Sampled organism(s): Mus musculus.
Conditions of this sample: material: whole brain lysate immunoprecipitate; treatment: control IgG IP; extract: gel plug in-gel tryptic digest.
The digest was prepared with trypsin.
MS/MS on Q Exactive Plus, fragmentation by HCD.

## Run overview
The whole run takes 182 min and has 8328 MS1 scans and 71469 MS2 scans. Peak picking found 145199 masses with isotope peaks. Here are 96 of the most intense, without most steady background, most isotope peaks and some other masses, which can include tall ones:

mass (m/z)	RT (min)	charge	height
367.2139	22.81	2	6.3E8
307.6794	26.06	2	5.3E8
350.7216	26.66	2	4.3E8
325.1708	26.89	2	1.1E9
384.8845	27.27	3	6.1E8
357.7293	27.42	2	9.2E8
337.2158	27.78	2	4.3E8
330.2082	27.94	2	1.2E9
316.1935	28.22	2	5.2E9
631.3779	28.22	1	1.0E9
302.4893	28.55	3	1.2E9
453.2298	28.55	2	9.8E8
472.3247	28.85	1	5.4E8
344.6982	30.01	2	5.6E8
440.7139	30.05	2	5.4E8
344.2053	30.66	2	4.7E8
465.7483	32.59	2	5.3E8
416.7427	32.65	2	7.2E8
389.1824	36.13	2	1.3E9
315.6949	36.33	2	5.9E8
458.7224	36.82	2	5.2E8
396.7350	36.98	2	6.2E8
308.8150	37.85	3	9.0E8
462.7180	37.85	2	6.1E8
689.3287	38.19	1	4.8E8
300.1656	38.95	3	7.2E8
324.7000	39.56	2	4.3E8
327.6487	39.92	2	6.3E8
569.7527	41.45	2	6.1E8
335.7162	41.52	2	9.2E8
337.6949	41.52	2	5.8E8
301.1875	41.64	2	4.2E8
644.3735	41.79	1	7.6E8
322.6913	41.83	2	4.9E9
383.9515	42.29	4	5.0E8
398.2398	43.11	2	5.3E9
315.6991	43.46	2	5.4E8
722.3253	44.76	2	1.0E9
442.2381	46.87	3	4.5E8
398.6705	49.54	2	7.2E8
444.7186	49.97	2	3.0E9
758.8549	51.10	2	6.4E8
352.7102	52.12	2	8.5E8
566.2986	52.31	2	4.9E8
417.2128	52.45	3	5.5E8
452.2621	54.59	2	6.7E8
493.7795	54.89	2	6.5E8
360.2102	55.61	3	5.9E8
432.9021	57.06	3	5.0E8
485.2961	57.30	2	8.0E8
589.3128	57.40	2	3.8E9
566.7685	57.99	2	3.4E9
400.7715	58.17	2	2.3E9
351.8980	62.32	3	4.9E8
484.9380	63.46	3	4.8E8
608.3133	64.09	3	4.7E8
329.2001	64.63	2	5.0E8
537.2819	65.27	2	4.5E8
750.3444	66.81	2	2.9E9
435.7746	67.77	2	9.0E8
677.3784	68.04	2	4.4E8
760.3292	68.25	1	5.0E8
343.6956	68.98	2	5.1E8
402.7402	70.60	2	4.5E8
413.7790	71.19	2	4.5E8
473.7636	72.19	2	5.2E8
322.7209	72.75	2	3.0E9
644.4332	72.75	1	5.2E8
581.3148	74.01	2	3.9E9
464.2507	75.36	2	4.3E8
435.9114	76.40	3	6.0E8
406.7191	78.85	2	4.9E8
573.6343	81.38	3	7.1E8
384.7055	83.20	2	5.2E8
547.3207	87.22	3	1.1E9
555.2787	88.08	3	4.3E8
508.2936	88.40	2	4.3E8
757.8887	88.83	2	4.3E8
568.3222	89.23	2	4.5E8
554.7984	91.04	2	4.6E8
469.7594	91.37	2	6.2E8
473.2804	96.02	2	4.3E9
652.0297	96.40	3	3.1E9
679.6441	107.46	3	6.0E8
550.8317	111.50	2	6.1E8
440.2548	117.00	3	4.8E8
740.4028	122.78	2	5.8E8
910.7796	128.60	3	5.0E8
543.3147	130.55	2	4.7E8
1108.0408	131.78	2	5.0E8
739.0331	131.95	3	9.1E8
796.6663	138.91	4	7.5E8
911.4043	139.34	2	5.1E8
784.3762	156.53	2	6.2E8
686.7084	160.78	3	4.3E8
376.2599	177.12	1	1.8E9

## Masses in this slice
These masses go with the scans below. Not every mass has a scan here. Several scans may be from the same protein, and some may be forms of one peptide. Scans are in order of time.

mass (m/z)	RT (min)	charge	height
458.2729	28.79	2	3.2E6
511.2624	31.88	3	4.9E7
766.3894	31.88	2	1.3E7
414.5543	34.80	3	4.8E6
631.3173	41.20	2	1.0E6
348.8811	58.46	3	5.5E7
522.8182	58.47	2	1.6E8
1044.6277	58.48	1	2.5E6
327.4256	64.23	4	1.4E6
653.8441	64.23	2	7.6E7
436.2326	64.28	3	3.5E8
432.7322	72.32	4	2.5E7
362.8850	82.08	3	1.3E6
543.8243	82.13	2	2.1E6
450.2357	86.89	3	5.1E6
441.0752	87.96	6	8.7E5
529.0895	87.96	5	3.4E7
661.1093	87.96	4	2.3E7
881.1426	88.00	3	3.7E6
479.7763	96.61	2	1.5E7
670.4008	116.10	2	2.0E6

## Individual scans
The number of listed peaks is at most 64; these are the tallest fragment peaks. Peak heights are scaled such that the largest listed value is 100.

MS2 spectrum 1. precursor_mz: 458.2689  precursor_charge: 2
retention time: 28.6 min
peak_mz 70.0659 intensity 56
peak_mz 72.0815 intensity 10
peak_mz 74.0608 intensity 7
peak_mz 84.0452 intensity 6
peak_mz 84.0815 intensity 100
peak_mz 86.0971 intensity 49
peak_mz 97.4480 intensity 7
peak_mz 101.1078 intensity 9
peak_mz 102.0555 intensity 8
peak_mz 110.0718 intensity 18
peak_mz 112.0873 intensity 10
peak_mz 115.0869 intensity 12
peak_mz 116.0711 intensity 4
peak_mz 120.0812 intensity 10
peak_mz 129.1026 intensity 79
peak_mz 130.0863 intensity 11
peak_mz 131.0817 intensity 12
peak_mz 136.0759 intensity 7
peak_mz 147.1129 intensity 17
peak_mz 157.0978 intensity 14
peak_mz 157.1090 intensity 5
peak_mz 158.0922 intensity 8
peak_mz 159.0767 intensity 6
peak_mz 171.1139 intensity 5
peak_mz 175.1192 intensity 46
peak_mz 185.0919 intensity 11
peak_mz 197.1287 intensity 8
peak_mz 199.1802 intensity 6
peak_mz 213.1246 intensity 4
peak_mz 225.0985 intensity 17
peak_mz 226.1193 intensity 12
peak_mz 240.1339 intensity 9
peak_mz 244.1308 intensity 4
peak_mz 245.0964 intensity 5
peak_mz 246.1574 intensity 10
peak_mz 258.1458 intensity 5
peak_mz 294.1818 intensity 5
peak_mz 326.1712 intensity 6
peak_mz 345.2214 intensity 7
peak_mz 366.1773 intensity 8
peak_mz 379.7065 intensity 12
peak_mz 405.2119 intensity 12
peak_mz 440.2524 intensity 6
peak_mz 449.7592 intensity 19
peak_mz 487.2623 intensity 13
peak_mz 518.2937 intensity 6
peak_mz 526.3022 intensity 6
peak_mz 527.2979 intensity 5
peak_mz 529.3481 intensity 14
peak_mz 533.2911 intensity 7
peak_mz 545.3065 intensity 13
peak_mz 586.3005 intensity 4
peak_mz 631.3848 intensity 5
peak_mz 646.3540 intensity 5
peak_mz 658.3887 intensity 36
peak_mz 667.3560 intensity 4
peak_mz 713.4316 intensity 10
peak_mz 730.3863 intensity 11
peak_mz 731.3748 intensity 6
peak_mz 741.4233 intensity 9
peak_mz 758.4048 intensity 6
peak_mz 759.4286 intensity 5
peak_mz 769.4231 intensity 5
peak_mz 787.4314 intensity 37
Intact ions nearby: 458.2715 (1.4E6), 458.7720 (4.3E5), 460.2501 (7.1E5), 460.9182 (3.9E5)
Peptide: KQ(+0.98)EALVAR (confident)
Annotation:
72.08: imm(V)
84.05: imm(E-H2O)
84.08: imm(K-NH3)
86.10: imm(L/I)
101.11: a1
102.06: imm(E)
112.09: imm(R-NH3)
157.11: y1-H2O
158.09: y1-NH3
175.12: y1
240.13: b2-H2O
246.16: y2
258.15: b2
345.22: y3
449.76: prec-NH3++
529.35: y5
658.39: y6
741.42: b7
769.42: y7-H2O
787.43: y7

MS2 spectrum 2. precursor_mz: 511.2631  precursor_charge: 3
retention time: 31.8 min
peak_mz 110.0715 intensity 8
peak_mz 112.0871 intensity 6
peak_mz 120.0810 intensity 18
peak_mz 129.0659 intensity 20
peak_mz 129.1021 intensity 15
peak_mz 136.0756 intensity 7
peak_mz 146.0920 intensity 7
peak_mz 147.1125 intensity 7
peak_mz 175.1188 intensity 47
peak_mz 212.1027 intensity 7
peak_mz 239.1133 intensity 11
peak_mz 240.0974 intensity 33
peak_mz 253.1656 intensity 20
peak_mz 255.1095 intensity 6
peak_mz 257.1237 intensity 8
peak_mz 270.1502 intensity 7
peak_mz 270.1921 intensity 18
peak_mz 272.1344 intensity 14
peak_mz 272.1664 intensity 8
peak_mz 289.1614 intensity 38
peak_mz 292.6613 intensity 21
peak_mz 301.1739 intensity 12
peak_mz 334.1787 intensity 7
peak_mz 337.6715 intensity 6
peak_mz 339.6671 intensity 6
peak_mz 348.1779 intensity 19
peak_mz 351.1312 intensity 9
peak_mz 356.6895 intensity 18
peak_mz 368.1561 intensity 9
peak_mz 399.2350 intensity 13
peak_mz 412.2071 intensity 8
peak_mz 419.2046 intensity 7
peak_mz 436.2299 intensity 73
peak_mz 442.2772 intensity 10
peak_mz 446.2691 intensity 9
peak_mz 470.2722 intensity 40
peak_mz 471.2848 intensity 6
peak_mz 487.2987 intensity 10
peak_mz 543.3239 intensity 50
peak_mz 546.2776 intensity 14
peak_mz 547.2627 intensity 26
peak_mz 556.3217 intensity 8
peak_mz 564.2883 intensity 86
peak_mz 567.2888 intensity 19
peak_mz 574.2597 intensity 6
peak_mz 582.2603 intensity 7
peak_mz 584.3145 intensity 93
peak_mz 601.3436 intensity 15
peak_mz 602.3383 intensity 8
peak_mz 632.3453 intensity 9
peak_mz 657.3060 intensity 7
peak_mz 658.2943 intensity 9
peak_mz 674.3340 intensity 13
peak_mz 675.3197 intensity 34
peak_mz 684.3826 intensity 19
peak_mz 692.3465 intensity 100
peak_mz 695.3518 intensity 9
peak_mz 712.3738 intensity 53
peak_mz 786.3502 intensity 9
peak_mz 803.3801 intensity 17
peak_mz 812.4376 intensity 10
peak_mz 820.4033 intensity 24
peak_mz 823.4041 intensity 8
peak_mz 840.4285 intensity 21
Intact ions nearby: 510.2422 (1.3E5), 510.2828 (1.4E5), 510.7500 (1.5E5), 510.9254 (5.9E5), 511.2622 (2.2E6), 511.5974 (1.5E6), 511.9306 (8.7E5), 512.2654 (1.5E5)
Peptide: LREANQQQQFNR (confident)
Annotation:
112.09: imm(R-NH3)
120.08: imm(F)
175.12: y1
253.17: b2-NH3
257.12: QQ internal
270.19: b2
272.13: y2-NH3
289.16: y2
292.66: b5++
348.18: b6-NH3++
356.69: b6++
399.24: b3
412.21: b7-NH3++
419.20: y3-NH3
436.23: y3
442.28: a4
470.27: b4
546.28: y4-H2O
547.26: y4-NH3
556.32: a5
564.29: y4
567.29: b5-NH3
584.31: b5
675.32: y5-NH3
684.38: a6
692.35: y5
695.35: b6-NH3
712.37: b6
803.38: y6-NH3
812.44: a7
820.40: y6
823.40: b7-NH3
840.43: b7

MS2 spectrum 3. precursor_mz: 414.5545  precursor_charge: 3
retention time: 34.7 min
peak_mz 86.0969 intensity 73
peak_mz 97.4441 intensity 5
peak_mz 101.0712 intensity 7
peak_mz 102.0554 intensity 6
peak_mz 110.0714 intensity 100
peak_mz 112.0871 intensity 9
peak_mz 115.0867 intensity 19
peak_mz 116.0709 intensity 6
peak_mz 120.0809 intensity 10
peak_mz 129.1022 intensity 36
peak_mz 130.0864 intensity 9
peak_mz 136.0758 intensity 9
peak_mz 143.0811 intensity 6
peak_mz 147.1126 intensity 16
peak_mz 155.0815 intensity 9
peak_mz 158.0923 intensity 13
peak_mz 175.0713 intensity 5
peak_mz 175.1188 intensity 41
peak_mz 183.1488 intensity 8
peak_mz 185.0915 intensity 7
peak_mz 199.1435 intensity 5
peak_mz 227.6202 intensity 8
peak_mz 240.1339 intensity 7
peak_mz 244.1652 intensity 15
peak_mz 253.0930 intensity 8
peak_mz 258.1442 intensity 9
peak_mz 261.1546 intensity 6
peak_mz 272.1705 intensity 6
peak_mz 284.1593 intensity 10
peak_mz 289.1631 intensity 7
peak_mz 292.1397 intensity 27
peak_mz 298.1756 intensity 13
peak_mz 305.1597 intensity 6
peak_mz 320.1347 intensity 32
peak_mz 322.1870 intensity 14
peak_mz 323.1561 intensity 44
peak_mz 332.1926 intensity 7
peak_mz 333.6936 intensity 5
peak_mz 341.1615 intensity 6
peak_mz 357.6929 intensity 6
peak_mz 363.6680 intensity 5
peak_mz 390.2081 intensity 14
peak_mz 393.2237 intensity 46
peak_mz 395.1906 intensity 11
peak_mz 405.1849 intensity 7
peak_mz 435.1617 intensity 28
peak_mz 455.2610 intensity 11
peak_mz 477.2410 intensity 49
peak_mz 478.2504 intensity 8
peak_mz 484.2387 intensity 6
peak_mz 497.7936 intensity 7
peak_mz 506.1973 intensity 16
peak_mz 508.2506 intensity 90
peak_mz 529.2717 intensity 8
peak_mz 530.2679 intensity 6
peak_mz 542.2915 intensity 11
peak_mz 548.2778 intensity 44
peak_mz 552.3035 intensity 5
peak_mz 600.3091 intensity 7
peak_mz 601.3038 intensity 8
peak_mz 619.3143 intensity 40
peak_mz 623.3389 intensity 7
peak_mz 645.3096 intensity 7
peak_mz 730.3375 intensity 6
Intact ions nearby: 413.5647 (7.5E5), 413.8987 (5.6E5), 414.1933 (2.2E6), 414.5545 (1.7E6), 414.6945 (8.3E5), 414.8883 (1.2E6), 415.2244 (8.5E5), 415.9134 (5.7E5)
Peptide: (+26.02)-EKEPIAASTNR (doubtful)
Annotation:
86.10: imm(L/I)
102.06: imm(E)
112.09: imm(R-NH3)
158.09: y1-NH3
175.12: y1
284.16: b2
289.16: y2
390.21: y3
395.19: b3-H2O
477.24: y4
530.27: y5-H2O
548.28: y5
601.30: y6-H2O
619.31: y6
623.34: b5

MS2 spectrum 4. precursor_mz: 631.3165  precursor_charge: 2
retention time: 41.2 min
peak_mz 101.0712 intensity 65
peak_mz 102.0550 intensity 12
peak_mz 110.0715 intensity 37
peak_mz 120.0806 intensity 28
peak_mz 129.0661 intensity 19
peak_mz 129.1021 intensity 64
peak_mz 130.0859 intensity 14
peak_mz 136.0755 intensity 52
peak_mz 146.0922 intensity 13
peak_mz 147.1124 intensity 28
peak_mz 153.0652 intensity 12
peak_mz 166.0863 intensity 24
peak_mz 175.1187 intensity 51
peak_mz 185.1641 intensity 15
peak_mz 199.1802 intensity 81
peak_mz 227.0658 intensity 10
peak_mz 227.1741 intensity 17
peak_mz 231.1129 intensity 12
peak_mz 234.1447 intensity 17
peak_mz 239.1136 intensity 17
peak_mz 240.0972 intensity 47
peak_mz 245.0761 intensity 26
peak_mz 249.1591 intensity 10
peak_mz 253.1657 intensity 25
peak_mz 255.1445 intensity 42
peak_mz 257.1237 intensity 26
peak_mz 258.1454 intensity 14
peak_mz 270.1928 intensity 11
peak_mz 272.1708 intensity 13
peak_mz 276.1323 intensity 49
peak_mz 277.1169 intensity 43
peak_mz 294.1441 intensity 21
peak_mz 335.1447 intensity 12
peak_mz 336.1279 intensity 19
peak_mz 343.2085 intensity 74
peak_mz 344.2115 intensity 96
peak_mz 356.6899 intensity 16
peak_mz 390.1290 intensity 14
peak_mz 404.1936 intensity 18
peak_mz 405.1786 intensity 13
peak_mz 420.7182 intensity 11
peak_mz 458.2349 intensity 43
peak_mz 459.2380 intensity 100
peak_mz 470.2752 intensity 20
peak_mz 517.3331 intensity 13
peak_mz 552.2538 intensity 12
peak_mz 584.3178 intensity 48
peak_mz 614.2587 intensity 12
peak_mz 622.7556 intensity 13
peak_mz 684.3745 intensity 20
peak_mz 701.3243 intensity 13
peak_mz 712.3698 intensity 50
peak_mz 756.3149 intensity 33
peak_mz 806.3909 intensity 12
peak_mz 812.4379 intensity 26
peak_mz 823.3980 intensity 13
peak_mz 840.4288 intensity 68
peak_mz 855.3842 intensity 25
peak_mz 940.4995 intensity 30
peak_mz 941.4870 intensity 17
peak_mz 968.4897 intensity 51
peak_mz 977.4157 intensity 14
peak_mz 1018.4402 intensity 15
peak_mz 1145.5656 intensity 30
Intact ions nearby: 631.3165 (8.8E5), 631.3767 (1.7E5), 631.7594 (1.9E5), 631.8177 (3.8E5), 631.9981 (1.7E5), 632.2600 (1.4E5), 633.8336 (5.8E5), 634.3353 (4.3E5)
Relative to scan 2, this peptide measures about 270.15 Da lighter. The peaks in common include that scan's b2, b4, b5, b6, b6++ and b7. Shifted by that mass: scan 2's y3 to 166.09 (y1 here), y4 to 294.14 (y2 here).
Peptide: LREANQQQQF (confident)
Annotation:
101.07: imm(Q)
102.06: imm(E)
120.08: imm(F)
166.09: y1
253.17: b2-NH3
270.19: b2
276.13: y2-H2O
277.12: y2-NH3
294.14: y2
356.69: b6++
404.19: y3-H2O
405.18: y3-NH3
420.72: b7++
470.28: b4
584.32: b5
684.37: a6
712.37: b6
812.44: a7
823.40: b7-NH3
840.43: b7
940.50: a8
968.49: b8

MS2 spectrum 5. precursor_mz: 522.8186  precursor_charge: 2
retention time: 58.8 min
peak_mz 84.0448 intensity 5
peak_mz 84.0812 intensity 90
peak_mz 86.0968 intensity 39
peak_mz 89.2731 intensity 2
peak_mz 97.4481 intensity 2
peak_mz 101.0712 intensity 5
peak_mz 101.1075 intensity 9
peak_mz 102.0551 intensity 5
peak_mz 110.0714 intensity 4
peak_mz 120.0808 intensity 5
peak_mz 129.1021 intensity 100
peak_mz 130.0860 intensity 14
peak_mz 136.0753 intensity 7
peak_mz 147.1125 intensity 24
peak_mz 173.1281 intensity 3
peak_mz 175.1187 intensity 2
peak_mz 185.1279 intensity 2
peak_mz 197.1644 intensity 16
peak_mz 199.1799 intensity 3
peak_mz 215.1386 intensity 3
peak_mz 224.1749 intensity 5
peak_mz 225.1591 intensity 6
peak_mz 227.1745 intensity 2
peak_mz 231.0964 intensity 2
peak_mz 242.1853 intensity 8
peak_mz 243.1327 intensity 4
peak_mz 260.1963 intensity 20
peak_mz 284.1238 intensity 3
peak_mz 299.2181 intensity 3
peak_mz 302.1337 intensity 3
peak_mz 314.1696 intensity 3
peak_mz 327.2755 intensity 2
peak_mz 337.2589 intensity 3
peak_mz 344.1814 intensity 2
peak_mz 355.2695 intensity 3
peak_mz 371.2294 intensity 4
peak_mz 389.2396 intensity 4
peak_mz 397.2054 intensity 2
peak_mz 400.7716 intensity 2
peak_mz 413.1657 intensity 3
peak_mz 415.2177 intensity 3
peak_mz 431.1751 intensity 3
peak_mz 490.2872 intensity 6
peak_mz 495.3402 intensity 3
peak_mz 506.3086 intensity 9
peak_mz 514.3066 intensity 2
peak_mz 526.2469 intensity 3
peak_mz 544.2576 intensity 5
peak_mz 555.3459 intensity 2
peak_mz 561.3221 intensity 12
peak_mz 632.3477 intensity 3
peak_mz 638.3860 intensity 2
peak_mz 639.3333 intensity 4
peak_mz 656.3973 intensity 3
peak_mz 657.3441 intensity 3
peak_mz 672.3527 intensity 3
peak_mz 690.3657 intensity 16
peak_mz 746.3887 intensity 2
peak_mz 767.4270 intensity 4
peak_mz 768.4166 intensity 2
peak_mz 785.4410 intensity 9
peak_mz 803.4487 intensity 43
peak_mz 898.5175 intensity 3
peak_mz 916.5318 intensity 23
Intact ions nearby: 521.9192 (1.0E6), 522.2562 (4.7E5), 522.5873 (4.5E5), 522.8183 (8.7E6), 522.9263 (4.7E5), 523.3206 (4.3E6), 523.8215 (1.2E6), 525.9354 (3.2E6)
Peptide: KLLEATELK (confident)
Annotation:
84.04: imm(E-H2O)
84.08: imm(K-NH3)
86.10: imm(L/I)
101.11: a1
102.06: imm(E)
129.10: y1-H2O
130.09: y1-NH3
147.11: y1
199.18: LL-CO internal
215.14: LE-CO internal
224.17: b2-H2O
225.16: b2-NH3
227.17: LL internal
231.10: TE internal
242.19: b2
243.13: LE internal
260.20: y2
284.12: EAT-H2O internal
302.13: EAT internal
314.17: LEA internal
327.28: a3
337.26: b3-H2O
344.18: TEL internal
355.27: b3
371.23: y3-H2O
389.24: y3
415.22: LEAT internal
431.18: EATE internal
490.29: y4
514.31: prec-NH3++
555.35: b5
561.32: y5
638.39: b6-H2O
656.40: b6
672.35: y6-H2O
690.37: y6
767.43: b7-H2O
768.42: b7-NH3
785.44: b7
803.45: y7
898.52: b8
916.53: y8

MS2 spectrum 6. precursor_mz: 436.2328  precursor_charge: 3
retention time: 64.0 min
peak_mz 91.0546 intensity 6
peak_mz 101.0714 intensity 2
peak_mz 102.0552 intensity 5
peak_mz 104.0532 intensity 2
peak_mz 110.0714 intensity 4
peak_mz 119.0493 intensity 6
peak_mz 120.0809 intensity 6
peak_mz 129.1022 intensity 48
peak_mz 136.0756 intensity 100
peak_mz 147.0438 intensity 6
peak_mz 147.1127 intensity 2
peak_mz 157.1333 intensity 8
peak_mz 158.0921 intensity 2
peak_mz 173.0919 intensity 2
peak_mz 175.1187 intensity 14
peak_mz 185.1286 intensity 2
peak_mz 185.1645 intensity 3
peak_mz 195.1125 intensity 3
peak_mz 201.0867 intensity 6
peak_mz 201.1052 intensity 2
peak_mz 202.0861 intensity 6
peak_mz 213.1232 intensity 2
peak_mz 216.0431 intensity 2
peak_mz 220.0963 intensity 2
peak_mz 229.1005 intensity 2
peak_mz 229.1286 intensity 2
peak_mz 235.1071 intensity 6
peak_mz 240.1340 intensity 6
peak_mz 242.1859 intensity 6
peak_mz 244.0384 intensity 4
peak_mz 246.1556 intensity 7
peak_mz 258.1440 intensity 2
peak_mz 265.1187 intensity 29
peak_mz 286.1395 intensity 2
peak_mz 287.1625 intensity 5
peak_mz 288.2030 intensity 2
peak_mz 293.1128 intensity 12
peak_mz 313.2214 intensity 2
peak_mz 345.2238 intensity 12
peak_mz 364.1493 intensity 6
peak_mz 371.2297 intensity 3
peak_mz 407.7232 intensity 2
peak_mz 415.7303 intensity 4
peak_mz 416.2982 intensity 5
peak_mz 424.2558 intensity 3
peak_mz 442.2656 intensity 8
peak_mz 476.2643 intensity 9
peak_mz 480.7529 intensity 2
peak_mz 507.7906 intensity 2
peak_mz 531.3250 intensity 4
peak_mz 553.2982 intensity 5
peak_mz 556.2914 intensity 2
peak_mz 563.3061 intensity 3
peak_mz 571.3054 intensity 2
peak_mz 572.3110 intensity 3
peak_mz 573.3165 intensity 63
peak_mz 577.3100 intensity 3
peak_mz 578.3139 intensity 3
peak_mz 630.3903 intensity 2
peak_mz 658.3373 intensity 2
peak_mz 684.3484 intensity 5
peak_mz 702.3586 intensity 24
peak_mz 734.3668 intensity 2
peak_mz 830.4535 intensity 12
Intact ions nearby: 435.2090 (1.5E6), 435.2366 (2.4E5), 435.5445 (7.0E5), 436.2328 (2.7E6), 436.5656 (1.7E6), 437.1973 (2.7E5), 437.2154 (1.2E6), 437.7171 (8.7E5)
Peptide: YEALKEPMVAR (confident)
Annotation:
102.06: imm(E)
104.05: imm(M)
136.08: imm(Y)
157.13: AL-CO internal
158.09: y1-NH3
173.09: EA-CO internal
175.12: y1
185.13: AL internal
201.09: EA internal
201.11: PM-CO internal
229.10: PM internal
229.13: y2-NH3
240.13: KE-H2O internal
242.19: LK internal
246.16: y2
258.14: KE internal
265.12: a2
287.16: y5++
293.11: b2
313.22: ALK internal
345.22: y3
364.15: b3
371.23: LKE internal
415.73: y7++
442.27: EALK internal
476.26: y4
507.79: y9++
556.29: y5-NH3
563.31: y10-H2O++
572.31: y10++
573.32: y5
684.35: y6-H2O
702.36: y6
734.37: b6
830.45: y7

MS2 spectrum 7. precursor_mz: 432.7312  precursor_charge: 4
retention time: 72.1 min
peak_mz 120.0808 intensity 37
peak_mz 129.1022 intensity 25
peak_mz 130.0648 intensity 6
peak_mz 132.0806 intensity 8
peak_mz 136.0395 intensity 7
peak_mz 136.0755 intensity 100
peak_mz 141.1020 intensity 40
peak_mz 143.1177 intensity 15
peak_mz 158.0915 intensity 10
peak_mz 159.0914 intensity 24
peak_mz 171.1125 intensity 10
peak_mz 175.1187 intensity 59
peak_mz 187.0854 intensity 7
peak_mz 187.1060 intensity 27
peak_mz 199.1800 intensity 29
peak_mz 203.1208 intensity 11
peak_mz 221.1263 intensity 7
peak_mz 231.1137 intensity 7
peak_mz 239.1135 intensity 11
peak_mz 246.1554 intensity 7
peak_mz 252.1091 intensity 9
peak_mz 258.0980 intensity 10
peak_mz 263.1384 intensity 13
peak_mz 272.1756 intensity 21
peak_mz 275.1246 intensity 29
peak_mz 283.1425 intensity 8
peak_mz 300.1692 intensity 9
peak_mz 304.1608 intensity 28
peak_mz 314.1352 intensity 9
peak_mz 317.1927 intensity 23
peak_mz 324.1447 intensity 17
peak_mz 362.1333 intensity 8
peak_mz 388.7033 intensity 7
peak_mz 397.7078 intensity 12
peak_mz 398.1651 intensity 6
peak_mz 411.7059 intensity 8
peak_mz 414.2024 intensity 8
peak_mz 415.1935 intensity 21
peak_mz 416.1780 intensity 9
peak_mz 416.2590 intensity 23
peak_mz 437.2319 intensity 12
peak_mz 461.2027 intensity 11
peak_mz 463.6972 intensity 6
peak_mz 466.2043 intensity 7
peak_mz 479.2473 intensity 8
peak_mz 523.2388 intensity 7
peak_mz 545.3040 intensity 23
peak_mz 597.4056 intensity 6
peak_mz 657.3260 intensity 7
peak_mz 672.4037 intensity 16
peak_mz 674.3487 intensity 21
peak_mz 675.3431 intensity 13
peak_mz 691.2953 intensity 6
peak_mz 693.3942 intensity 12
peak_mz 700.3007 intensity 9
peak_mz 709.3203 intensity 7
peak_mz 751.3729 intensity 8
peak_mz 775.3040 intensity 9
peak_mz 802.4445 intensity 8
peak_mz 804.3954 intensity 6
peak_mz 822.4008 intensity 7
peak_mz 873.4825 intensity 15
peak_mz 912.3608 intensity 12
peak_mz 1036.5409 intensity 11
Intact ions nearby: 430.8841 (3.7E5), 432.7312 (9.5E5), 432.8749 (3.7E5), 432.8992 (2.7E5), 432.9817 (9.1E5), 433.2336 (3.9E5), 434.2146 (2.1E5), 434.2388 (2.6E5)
Peptide: LIDVNHYAKEEVAAR (confident)
Annotation:
136.08: imm(Y)
158.09: y1-NH3
175.12: y1
199.18: a2
246.16: y2
300.17: y3-NH3
317.19: y3
416.26: y4
466.20: DVNH internal
545.30: y5
657.33: y6-NH3
674.35: y6
675.34: b6-NH3
751.37: y13++
802.44: y7
873.48: y8
1036.54: y9

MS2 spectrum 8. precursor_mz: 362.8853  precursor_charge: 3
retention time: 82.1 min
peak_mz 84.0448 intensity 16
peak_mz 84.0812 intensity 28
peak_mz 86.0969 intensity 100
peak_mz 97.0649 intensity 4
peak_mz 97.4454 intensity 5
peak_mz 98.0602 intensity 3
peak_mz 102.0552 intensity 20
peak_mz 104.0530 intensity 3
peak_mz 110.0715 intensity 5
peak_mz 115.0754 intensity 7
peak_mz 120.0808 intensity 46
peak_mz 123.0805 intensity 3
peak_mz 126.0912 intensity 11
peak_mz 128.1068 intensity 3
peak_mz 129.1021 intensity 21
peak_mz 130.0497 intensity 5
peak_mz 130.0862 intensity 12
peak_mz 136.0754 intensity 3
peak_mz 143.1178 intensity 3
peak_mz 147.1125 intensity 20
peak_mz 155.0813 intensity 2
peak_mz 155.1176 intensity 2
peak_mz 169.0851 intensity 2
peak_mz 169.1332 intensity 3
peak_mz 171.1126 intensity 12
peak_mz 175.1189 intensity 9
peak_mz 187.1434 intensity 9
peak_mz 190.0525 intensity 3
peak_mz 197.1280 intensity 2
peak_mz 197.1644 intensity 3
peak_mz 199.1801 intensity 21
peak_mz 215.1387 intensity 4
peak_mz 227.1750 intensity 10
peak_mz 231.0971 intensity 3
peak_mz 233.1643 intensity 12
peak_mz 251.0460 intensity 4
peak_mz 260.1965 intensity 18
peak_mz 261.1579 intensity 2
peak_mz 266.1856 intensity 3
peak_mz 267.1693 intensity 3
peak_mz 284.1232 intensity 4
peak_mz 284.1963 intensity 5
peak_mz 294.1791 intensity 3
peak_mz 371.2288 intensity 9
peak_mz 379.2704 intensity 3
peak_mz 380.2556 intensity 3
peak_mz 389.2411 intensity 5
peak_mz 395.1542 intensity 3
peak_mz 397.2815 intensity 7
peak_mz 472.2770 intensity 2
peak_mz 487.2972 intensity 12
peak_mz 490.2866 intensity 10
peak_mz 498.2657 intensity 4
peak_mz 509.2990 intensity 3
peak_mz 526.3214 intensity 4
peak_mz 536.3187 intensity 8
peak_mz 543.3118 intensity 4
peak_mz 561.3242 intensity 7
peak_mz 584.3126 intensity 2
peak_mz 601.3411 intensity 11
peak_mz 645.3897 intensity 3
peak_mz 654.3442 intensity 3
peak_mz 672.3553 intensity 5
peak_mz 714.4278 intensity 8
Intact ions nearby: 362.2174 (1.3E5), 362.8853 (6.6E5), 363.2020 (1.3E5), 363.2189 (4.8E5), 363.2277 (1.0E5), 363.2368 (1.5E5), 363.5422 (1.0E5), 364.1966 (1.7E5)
Compared with scan 5, the neutral mass is about 42.01 Da heavier. The peaks in common include scan 5's y1, y2, y3, y4 and y5. Moved by the same mass: scan 5's b2 to 284.20, b3 to 397.28.
Peptide: (+42.01)-KLLEATELK (fairly confident)
Annotation:
84.04: imm(E-H2O)
84.08: imm(K-NH3)
86.10: imm(L/I)
102.06: imm(E)
129.10: y1-H2O
130.09: y1-NH3
143.12: a1
147.11: y1
171.11: b1
199.18: LL-CO internal
227.18: LL internal
231.10: TE internal
260.20: y2
266.19: b2-H2O
267.17: b2-NH3
284.20: b2
371.23: y3-H2O
379.27: b3-H2O
380.26: b3-NH3
389.24: y3
397.28: b3
472.28: y4-H2O
490.29: y4
509.30: b4-NH3
526.32: b4
543.31: y5-H2O
561.32: y5
672.36: y6-H2O

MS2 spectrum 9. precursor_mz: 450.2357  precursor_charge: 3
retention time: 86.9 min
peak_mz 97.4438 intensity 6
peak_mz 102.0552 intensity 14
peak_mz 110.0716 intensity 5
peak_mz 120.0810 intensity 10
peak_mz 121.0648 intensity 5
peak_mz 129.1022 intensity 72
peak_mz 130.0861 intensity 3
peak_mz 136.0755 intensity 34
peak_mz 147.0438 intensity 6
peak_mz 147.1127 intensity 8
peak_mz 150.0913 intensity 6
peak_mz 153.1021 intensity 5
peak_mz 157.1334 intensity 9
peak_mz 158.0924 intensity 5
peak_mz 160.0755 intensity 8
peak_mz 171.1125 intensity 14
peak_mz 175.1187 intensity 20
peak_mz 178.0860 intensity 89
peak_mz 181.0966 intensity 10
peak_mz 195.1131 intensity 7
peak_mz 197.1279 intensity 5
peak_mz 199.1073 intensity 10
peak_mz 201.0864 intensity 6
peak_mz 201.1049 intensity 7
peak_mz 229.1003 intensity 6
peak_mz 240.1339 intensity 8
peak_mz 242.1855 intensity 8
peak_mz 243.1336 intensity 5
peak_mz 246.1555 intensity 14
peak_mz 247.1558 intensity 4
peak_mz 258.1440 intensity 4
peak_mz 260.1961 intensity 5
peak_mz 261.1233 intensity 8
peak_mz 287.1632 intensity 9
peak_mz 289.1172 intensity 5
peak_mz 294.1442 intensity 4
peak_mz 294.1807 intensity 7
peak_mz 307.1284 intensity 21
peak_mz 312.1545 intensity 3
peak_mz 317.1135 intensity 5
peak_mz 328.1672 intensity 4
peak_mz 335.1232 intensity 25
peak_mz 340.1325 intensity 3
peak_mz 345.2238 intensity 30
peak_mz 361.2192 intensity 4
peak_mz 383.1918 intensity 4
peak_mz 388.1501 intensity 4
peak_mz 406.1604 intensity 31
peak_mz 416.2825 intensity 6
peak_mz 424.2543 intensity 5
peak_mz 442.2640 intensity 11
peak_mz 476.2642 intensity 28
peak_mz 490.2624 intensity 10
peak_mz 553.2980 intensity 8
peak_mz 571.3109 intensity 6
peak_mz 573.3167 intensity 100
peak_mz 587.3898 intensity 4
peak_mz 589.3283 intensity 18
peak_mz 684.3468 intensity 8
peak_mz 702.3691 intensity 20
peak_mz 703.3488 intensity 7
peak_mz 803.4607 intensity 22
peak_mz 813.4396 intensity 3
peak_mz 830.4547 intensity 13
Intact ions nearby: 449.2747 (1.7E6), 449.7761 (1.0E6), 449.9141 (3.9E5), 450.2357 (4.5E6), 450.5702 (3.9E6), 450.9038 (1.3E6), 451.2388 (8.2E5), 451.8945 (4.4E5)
Against scan 6, this peptide measures about 42.01 Da heavier. Recurring here: scan 6's y1, y2, y3, y4, y5, y5++ and y7. Shifted by that mass: scan 6's b2 to 335.12, b3 to 406.16.
Peptide: (+42.01)-YEALKEPMVAR (fairly confident)
Annotation:
102.06: imm(E)
136.08: imm(Y)
158.09: y1-NH3
171.11: VA internal
175.12: y1
178.09: a1
201.09: EA internal
201.10: PM-CO internal
229.10: PM internal
240.13: KE-H2O internal
242.19: LK internal
246.16: y2
258.14: KE internal
287.16: y5++
307.13: a2
317.11: b2-H2O
328.17: PMV internal
335.12: b2
345.22: y3
388.15: b3-H2O
406.16: b3
442.26: EALK internal
476.26: y4
573.32: y5
684.35: y6-H2O
830.45: y7

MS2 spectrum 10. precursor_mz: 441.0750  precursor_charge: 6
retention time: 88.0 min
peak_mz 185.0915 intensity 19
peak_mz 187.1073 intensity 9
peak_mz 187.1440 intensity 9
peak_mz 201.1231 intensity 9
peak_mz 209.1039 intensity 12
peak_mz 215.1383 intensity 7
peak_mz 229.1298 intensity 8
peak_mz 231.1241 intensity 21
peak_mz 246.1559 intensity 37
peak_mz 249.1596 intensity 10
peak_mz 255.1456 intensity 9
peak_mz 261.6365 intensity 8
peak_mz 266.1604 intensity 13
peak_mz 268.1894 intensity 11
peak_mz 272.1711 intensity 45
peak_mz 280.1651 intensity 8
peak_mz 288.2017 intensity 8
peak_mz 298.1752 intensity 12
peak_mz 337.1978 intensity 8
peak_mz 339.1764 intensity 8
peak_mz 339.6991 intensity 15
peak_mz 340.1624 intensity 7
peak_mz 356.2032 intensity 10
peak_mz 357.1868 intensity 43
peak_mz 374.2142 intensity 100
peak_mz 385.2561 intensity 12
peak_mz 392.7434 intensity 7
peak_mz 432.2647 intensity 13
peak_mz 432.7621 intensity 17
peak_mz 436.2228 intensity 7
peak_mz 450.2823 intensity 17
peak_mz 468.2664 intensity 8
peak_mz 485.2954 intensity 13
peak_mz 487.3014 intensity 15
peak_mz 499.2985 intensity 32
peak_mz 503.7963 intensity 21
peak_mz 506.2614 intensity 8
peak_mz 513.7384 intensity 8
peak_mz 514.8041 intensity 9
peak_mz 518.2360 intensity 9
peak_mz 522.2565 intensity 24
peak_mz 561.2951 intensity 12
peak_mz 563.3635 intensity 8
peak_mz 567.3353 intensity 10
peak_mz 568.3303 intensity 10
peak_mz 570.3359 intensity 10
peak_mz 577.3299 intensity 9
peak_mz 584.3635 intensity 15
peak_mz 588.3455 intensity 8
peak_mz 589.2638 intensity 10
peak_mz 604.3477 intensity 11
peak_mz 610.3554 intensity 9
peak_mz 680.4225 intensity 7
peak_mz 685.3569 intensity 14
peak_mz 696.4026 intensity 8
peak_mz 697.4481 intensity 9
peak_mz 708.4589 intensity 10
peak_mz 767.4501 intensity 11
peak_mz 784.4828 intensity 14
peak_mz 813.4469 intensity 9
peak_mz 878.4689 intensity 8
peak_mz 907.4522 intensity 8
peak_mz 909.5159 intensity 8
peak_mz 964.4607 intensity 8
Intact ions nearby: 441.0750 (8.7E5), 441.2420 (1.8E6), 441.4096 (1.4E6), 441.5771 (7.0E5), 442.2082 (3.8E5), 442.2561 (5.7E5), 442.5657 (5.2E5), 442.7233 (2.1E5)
Peptide: KHALLEADVAAHQDRIDGITIQAR (fairly confident)
Annotation:
229.13: y2-NH3
246.16: y2
266.16: b2
337.20: b3
356.20: y3-H2O
357.19: y3-NH3
374.21: y3
450.28: b4
487.30: y4
563.36: b5
570.34: y5-H2O
588.35: y5
685.36: b19+++
878.47: b8

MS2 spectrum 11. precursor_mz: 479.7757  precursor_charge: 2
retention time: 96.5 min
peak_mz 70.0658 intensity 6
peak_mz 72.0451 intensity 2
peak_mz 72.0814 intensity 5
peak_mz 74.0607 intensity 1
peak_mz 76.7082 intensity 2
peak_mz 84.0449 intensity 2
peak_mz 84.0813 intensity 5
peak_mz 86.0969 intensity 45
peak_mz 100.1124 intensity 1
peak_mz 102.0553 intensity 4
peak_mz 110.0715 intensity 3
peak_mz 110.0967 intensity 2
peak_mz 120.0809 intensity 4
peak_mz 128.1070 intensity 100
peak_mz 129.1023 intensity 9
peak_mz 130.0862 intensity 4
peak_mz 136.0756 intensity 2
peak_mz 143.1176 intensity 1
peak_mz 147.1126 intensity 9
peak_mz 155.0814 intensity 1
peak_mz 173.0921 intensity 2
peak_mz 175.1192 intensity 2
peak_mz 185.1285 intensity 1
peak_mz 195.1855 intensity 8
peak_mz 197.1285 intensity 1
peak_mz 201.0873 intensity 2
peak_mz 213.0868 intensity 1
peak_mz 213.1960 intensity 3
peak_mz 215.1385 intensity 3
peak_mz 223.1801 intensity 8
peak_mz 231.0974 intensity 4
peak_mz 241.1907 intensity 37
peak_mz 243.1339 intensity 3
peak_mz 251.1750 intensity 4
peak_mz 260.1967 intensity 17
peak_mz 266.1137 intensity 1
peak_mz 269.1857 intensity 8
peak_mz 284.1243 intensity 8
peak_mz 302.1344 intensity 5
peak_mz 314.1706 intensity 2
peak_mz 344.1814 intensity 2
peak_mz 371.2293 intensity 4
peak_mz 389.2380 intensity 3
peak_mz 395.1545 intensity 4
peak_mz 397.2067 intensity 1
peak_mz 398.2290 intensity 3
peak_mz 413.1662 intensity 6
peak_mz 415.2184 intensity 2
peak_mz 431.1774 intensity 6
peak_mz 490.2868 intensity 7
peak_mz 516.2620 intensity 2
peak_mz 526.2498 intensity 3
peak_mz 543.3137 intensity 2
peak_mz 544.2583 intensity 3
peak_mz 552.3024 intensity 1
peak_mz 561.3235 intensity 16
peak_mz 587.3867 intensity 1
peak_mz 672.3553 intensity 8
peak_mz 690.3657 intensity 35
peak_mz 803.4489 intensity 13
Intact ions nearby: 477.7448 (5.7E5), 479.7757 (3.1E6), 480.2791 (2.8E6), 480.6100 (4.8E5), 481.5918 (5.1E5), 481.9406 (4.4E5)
Relative to scan 8, this peptide measures about 128.10 Da lighter. Recurring here: scan 8's y1, y2, y3, y4 and y5. Moved by the same mass: that scan's b3 to 269.19 (b2 here), b4 to 398.23 (b3 here).
Peptide: (+42.01)-LLEATELK (fairly confident)
Annotation:
74.06: imm(T)
84.04: imm(E-H2O)
84.08: imm(K-NH3)
86.10: imm(L/I)
102.06: imm(E)
128.11: a1
129.10: y1-H2O
130.09: y1-NH3
147.11: y1
155.08: AT-H2O internal
173.09: AT internal
201.09: EA internal
213.09: TE-H2O internal
215.14: LE-CO internal
231.10: TE internal
241.19: a2
243.13: LE internal
251.18: b2-H2O
260.20: y2
269.19: b2
284.12: EAT-H2O internal
302.13: EAT internal
314.17: LEA internal
344.18: TEL internal
371.23: y3-H2O
389.24: y3
398.23: b3
415.22: LEAT internal
431.18: EATE internal
490.29: y4
543.31: y5-H2O
552.30: b5-H2O
561.32: y5
672.36: y6-H2O
690.37: y6
803.45: y7

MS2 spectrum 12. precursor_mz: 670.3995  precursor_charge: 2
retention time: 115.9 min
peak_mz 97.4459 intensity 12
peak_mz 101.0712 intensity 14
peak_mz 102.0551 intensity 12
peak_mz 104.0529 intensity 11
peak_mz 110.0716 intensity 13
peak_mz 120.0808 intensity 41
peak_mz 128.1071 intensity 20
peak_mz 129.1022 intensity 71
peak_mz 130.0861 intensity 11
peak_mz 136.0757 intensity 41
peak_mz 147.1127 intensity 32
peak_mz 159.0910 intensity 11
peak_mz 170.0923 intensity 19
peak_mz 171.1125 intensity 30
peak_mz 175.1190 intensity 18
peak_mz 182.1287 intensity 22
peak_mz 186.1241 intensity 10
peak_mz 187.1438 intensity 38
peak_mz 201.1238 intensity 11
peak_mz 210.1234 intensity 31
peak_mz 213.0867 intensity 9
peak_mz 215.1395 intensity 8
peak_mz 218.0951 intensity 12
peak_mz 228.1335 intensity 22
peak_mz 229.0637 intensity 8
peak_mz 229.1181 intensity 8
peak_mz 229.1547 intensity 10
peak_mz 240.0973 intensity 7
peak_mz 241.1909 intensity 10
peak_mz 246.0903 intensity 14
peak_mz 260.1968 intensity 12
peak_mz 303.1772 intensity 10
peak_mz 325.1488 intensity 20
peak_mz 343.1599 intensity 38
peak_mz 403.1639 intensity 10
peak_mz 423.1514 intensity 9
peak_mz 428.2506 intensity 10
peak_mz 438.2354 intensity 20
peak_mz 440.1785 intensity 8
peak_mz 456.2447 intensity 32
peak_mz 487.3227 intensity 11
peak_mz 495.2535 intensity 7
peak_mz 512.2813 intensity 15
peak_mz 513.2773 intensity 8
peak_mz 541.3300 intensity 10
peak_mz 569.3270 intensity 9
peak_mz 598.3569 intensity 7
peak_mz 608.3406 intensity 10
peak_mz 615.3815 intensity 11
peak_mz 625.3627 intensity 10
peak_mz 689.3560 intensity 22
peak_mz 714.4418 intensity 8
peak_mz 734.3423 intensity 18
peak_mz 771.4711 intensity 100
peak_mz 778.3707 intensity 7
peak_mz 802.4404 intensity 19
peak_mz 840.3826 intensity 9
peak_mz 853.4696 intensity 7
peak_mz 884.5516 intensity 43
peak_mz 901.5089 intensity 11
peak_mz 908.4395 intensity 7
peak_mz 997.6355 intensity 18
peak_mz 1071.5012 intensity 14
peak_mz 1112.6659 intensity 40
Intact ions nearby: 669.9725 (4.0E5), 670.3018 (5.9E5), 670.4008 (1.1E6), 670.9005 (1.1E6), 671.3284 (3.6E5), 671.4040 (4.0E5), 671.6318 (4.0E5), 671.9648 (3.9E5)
Peptide: (+42.01)-GKDLIGVQNLLK (leaning) or GK(+42.01)DLIGVQNLLK (doubtful)
Annotation for the leading candidate:
101.07: imm(Q)
129.10: y1-H2O
130.09: y1-NH3
147.11: y1
171.11: IG internal
201.12: DL-CO internal
210.12: b2-H2O
228.13: b2
229.12: DL internal
260.20: y2
325.15: b3-H2O
343.16: b3
428.25: a4
438.24: b4-H2O
456.24: b4
487.32: y4
541.33: a5
569.33: b5
598.36: y5-NH3
608.34: b6-H2O
615.38: y5
714.44: y6
771.47: y7
853.47: b8
884.55: y8
997.64: y9
1112.67: y10

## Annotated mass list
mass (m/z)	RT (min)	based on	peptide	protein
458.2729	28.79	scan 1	KQ(+0.98)EALVAR	Sptan1
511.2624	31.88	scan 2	LREANQQQQFNR	Sptan1
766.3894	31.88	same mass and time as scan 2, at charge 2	LREANQQQQFNR	Sptan1
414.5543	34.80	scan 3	(+26.02)-EKEPIAASTNR (only a guess)	Sptan1, if the peptide is right
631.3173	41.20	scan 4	LREANQQQQF	Sptan1
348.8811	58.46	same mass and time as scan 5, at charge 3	KLLEATELK	Sptan1
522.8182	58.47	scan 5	KLLEATELK	Sptan1
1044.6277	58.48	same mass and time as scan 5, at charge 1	KLLEATELK	Sptan1
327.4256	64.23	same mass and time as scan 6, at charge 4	YEALKEPMVAR	Sptan1
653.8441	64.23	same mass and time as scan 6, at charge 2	YEALKEPMVAR	Sptan1
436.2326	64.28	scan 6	YEALKEPMVAR	Sptan1
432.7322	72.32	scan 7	LIDVNHYAKEEVAAR	Sptan1
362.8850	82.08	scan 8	(+42.01)-KLLEATELK	Sptan1
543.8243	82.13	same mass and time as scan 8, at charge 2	(+42.01)-KLLEATELK	Sptan1
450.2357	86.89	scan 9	(+42.01)-YEALKEPMVAR	Sptan1
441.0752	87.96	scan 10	KHALLEADVAAHQDRIDGITIQAR	Sptan1
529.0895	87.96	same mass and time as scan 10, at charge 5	KHALLEADVAAHQDRIDGITIQAR	Sptan1
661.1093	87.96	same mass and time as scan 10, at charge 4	KHALLEADVAAHQDRIDGITIQAR	Sptan1
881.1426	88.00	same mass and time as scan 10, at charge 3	KHALLEADVAAHQDRIDGITIQAR	Sptan1
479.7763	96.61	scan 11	(+42.01)-LLEATELK	Sptan1
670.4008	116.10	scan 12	(+42.01)-GKDLIGVQNLLK (site uncertain)	Sptan1

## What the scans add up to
- Scans 1, 2, 4, 5, 6, 7, 8, 9, 10, 11 and 12: 9 peptides of Spectrin alpha chain, non-erythrocytic 1 (Sptan1, P16546). These scans cover residues 638-652, 662-670, 674-685, 719-742, 758-776 and 813-824 of its 2472 residues. Scan 3 may belong here too.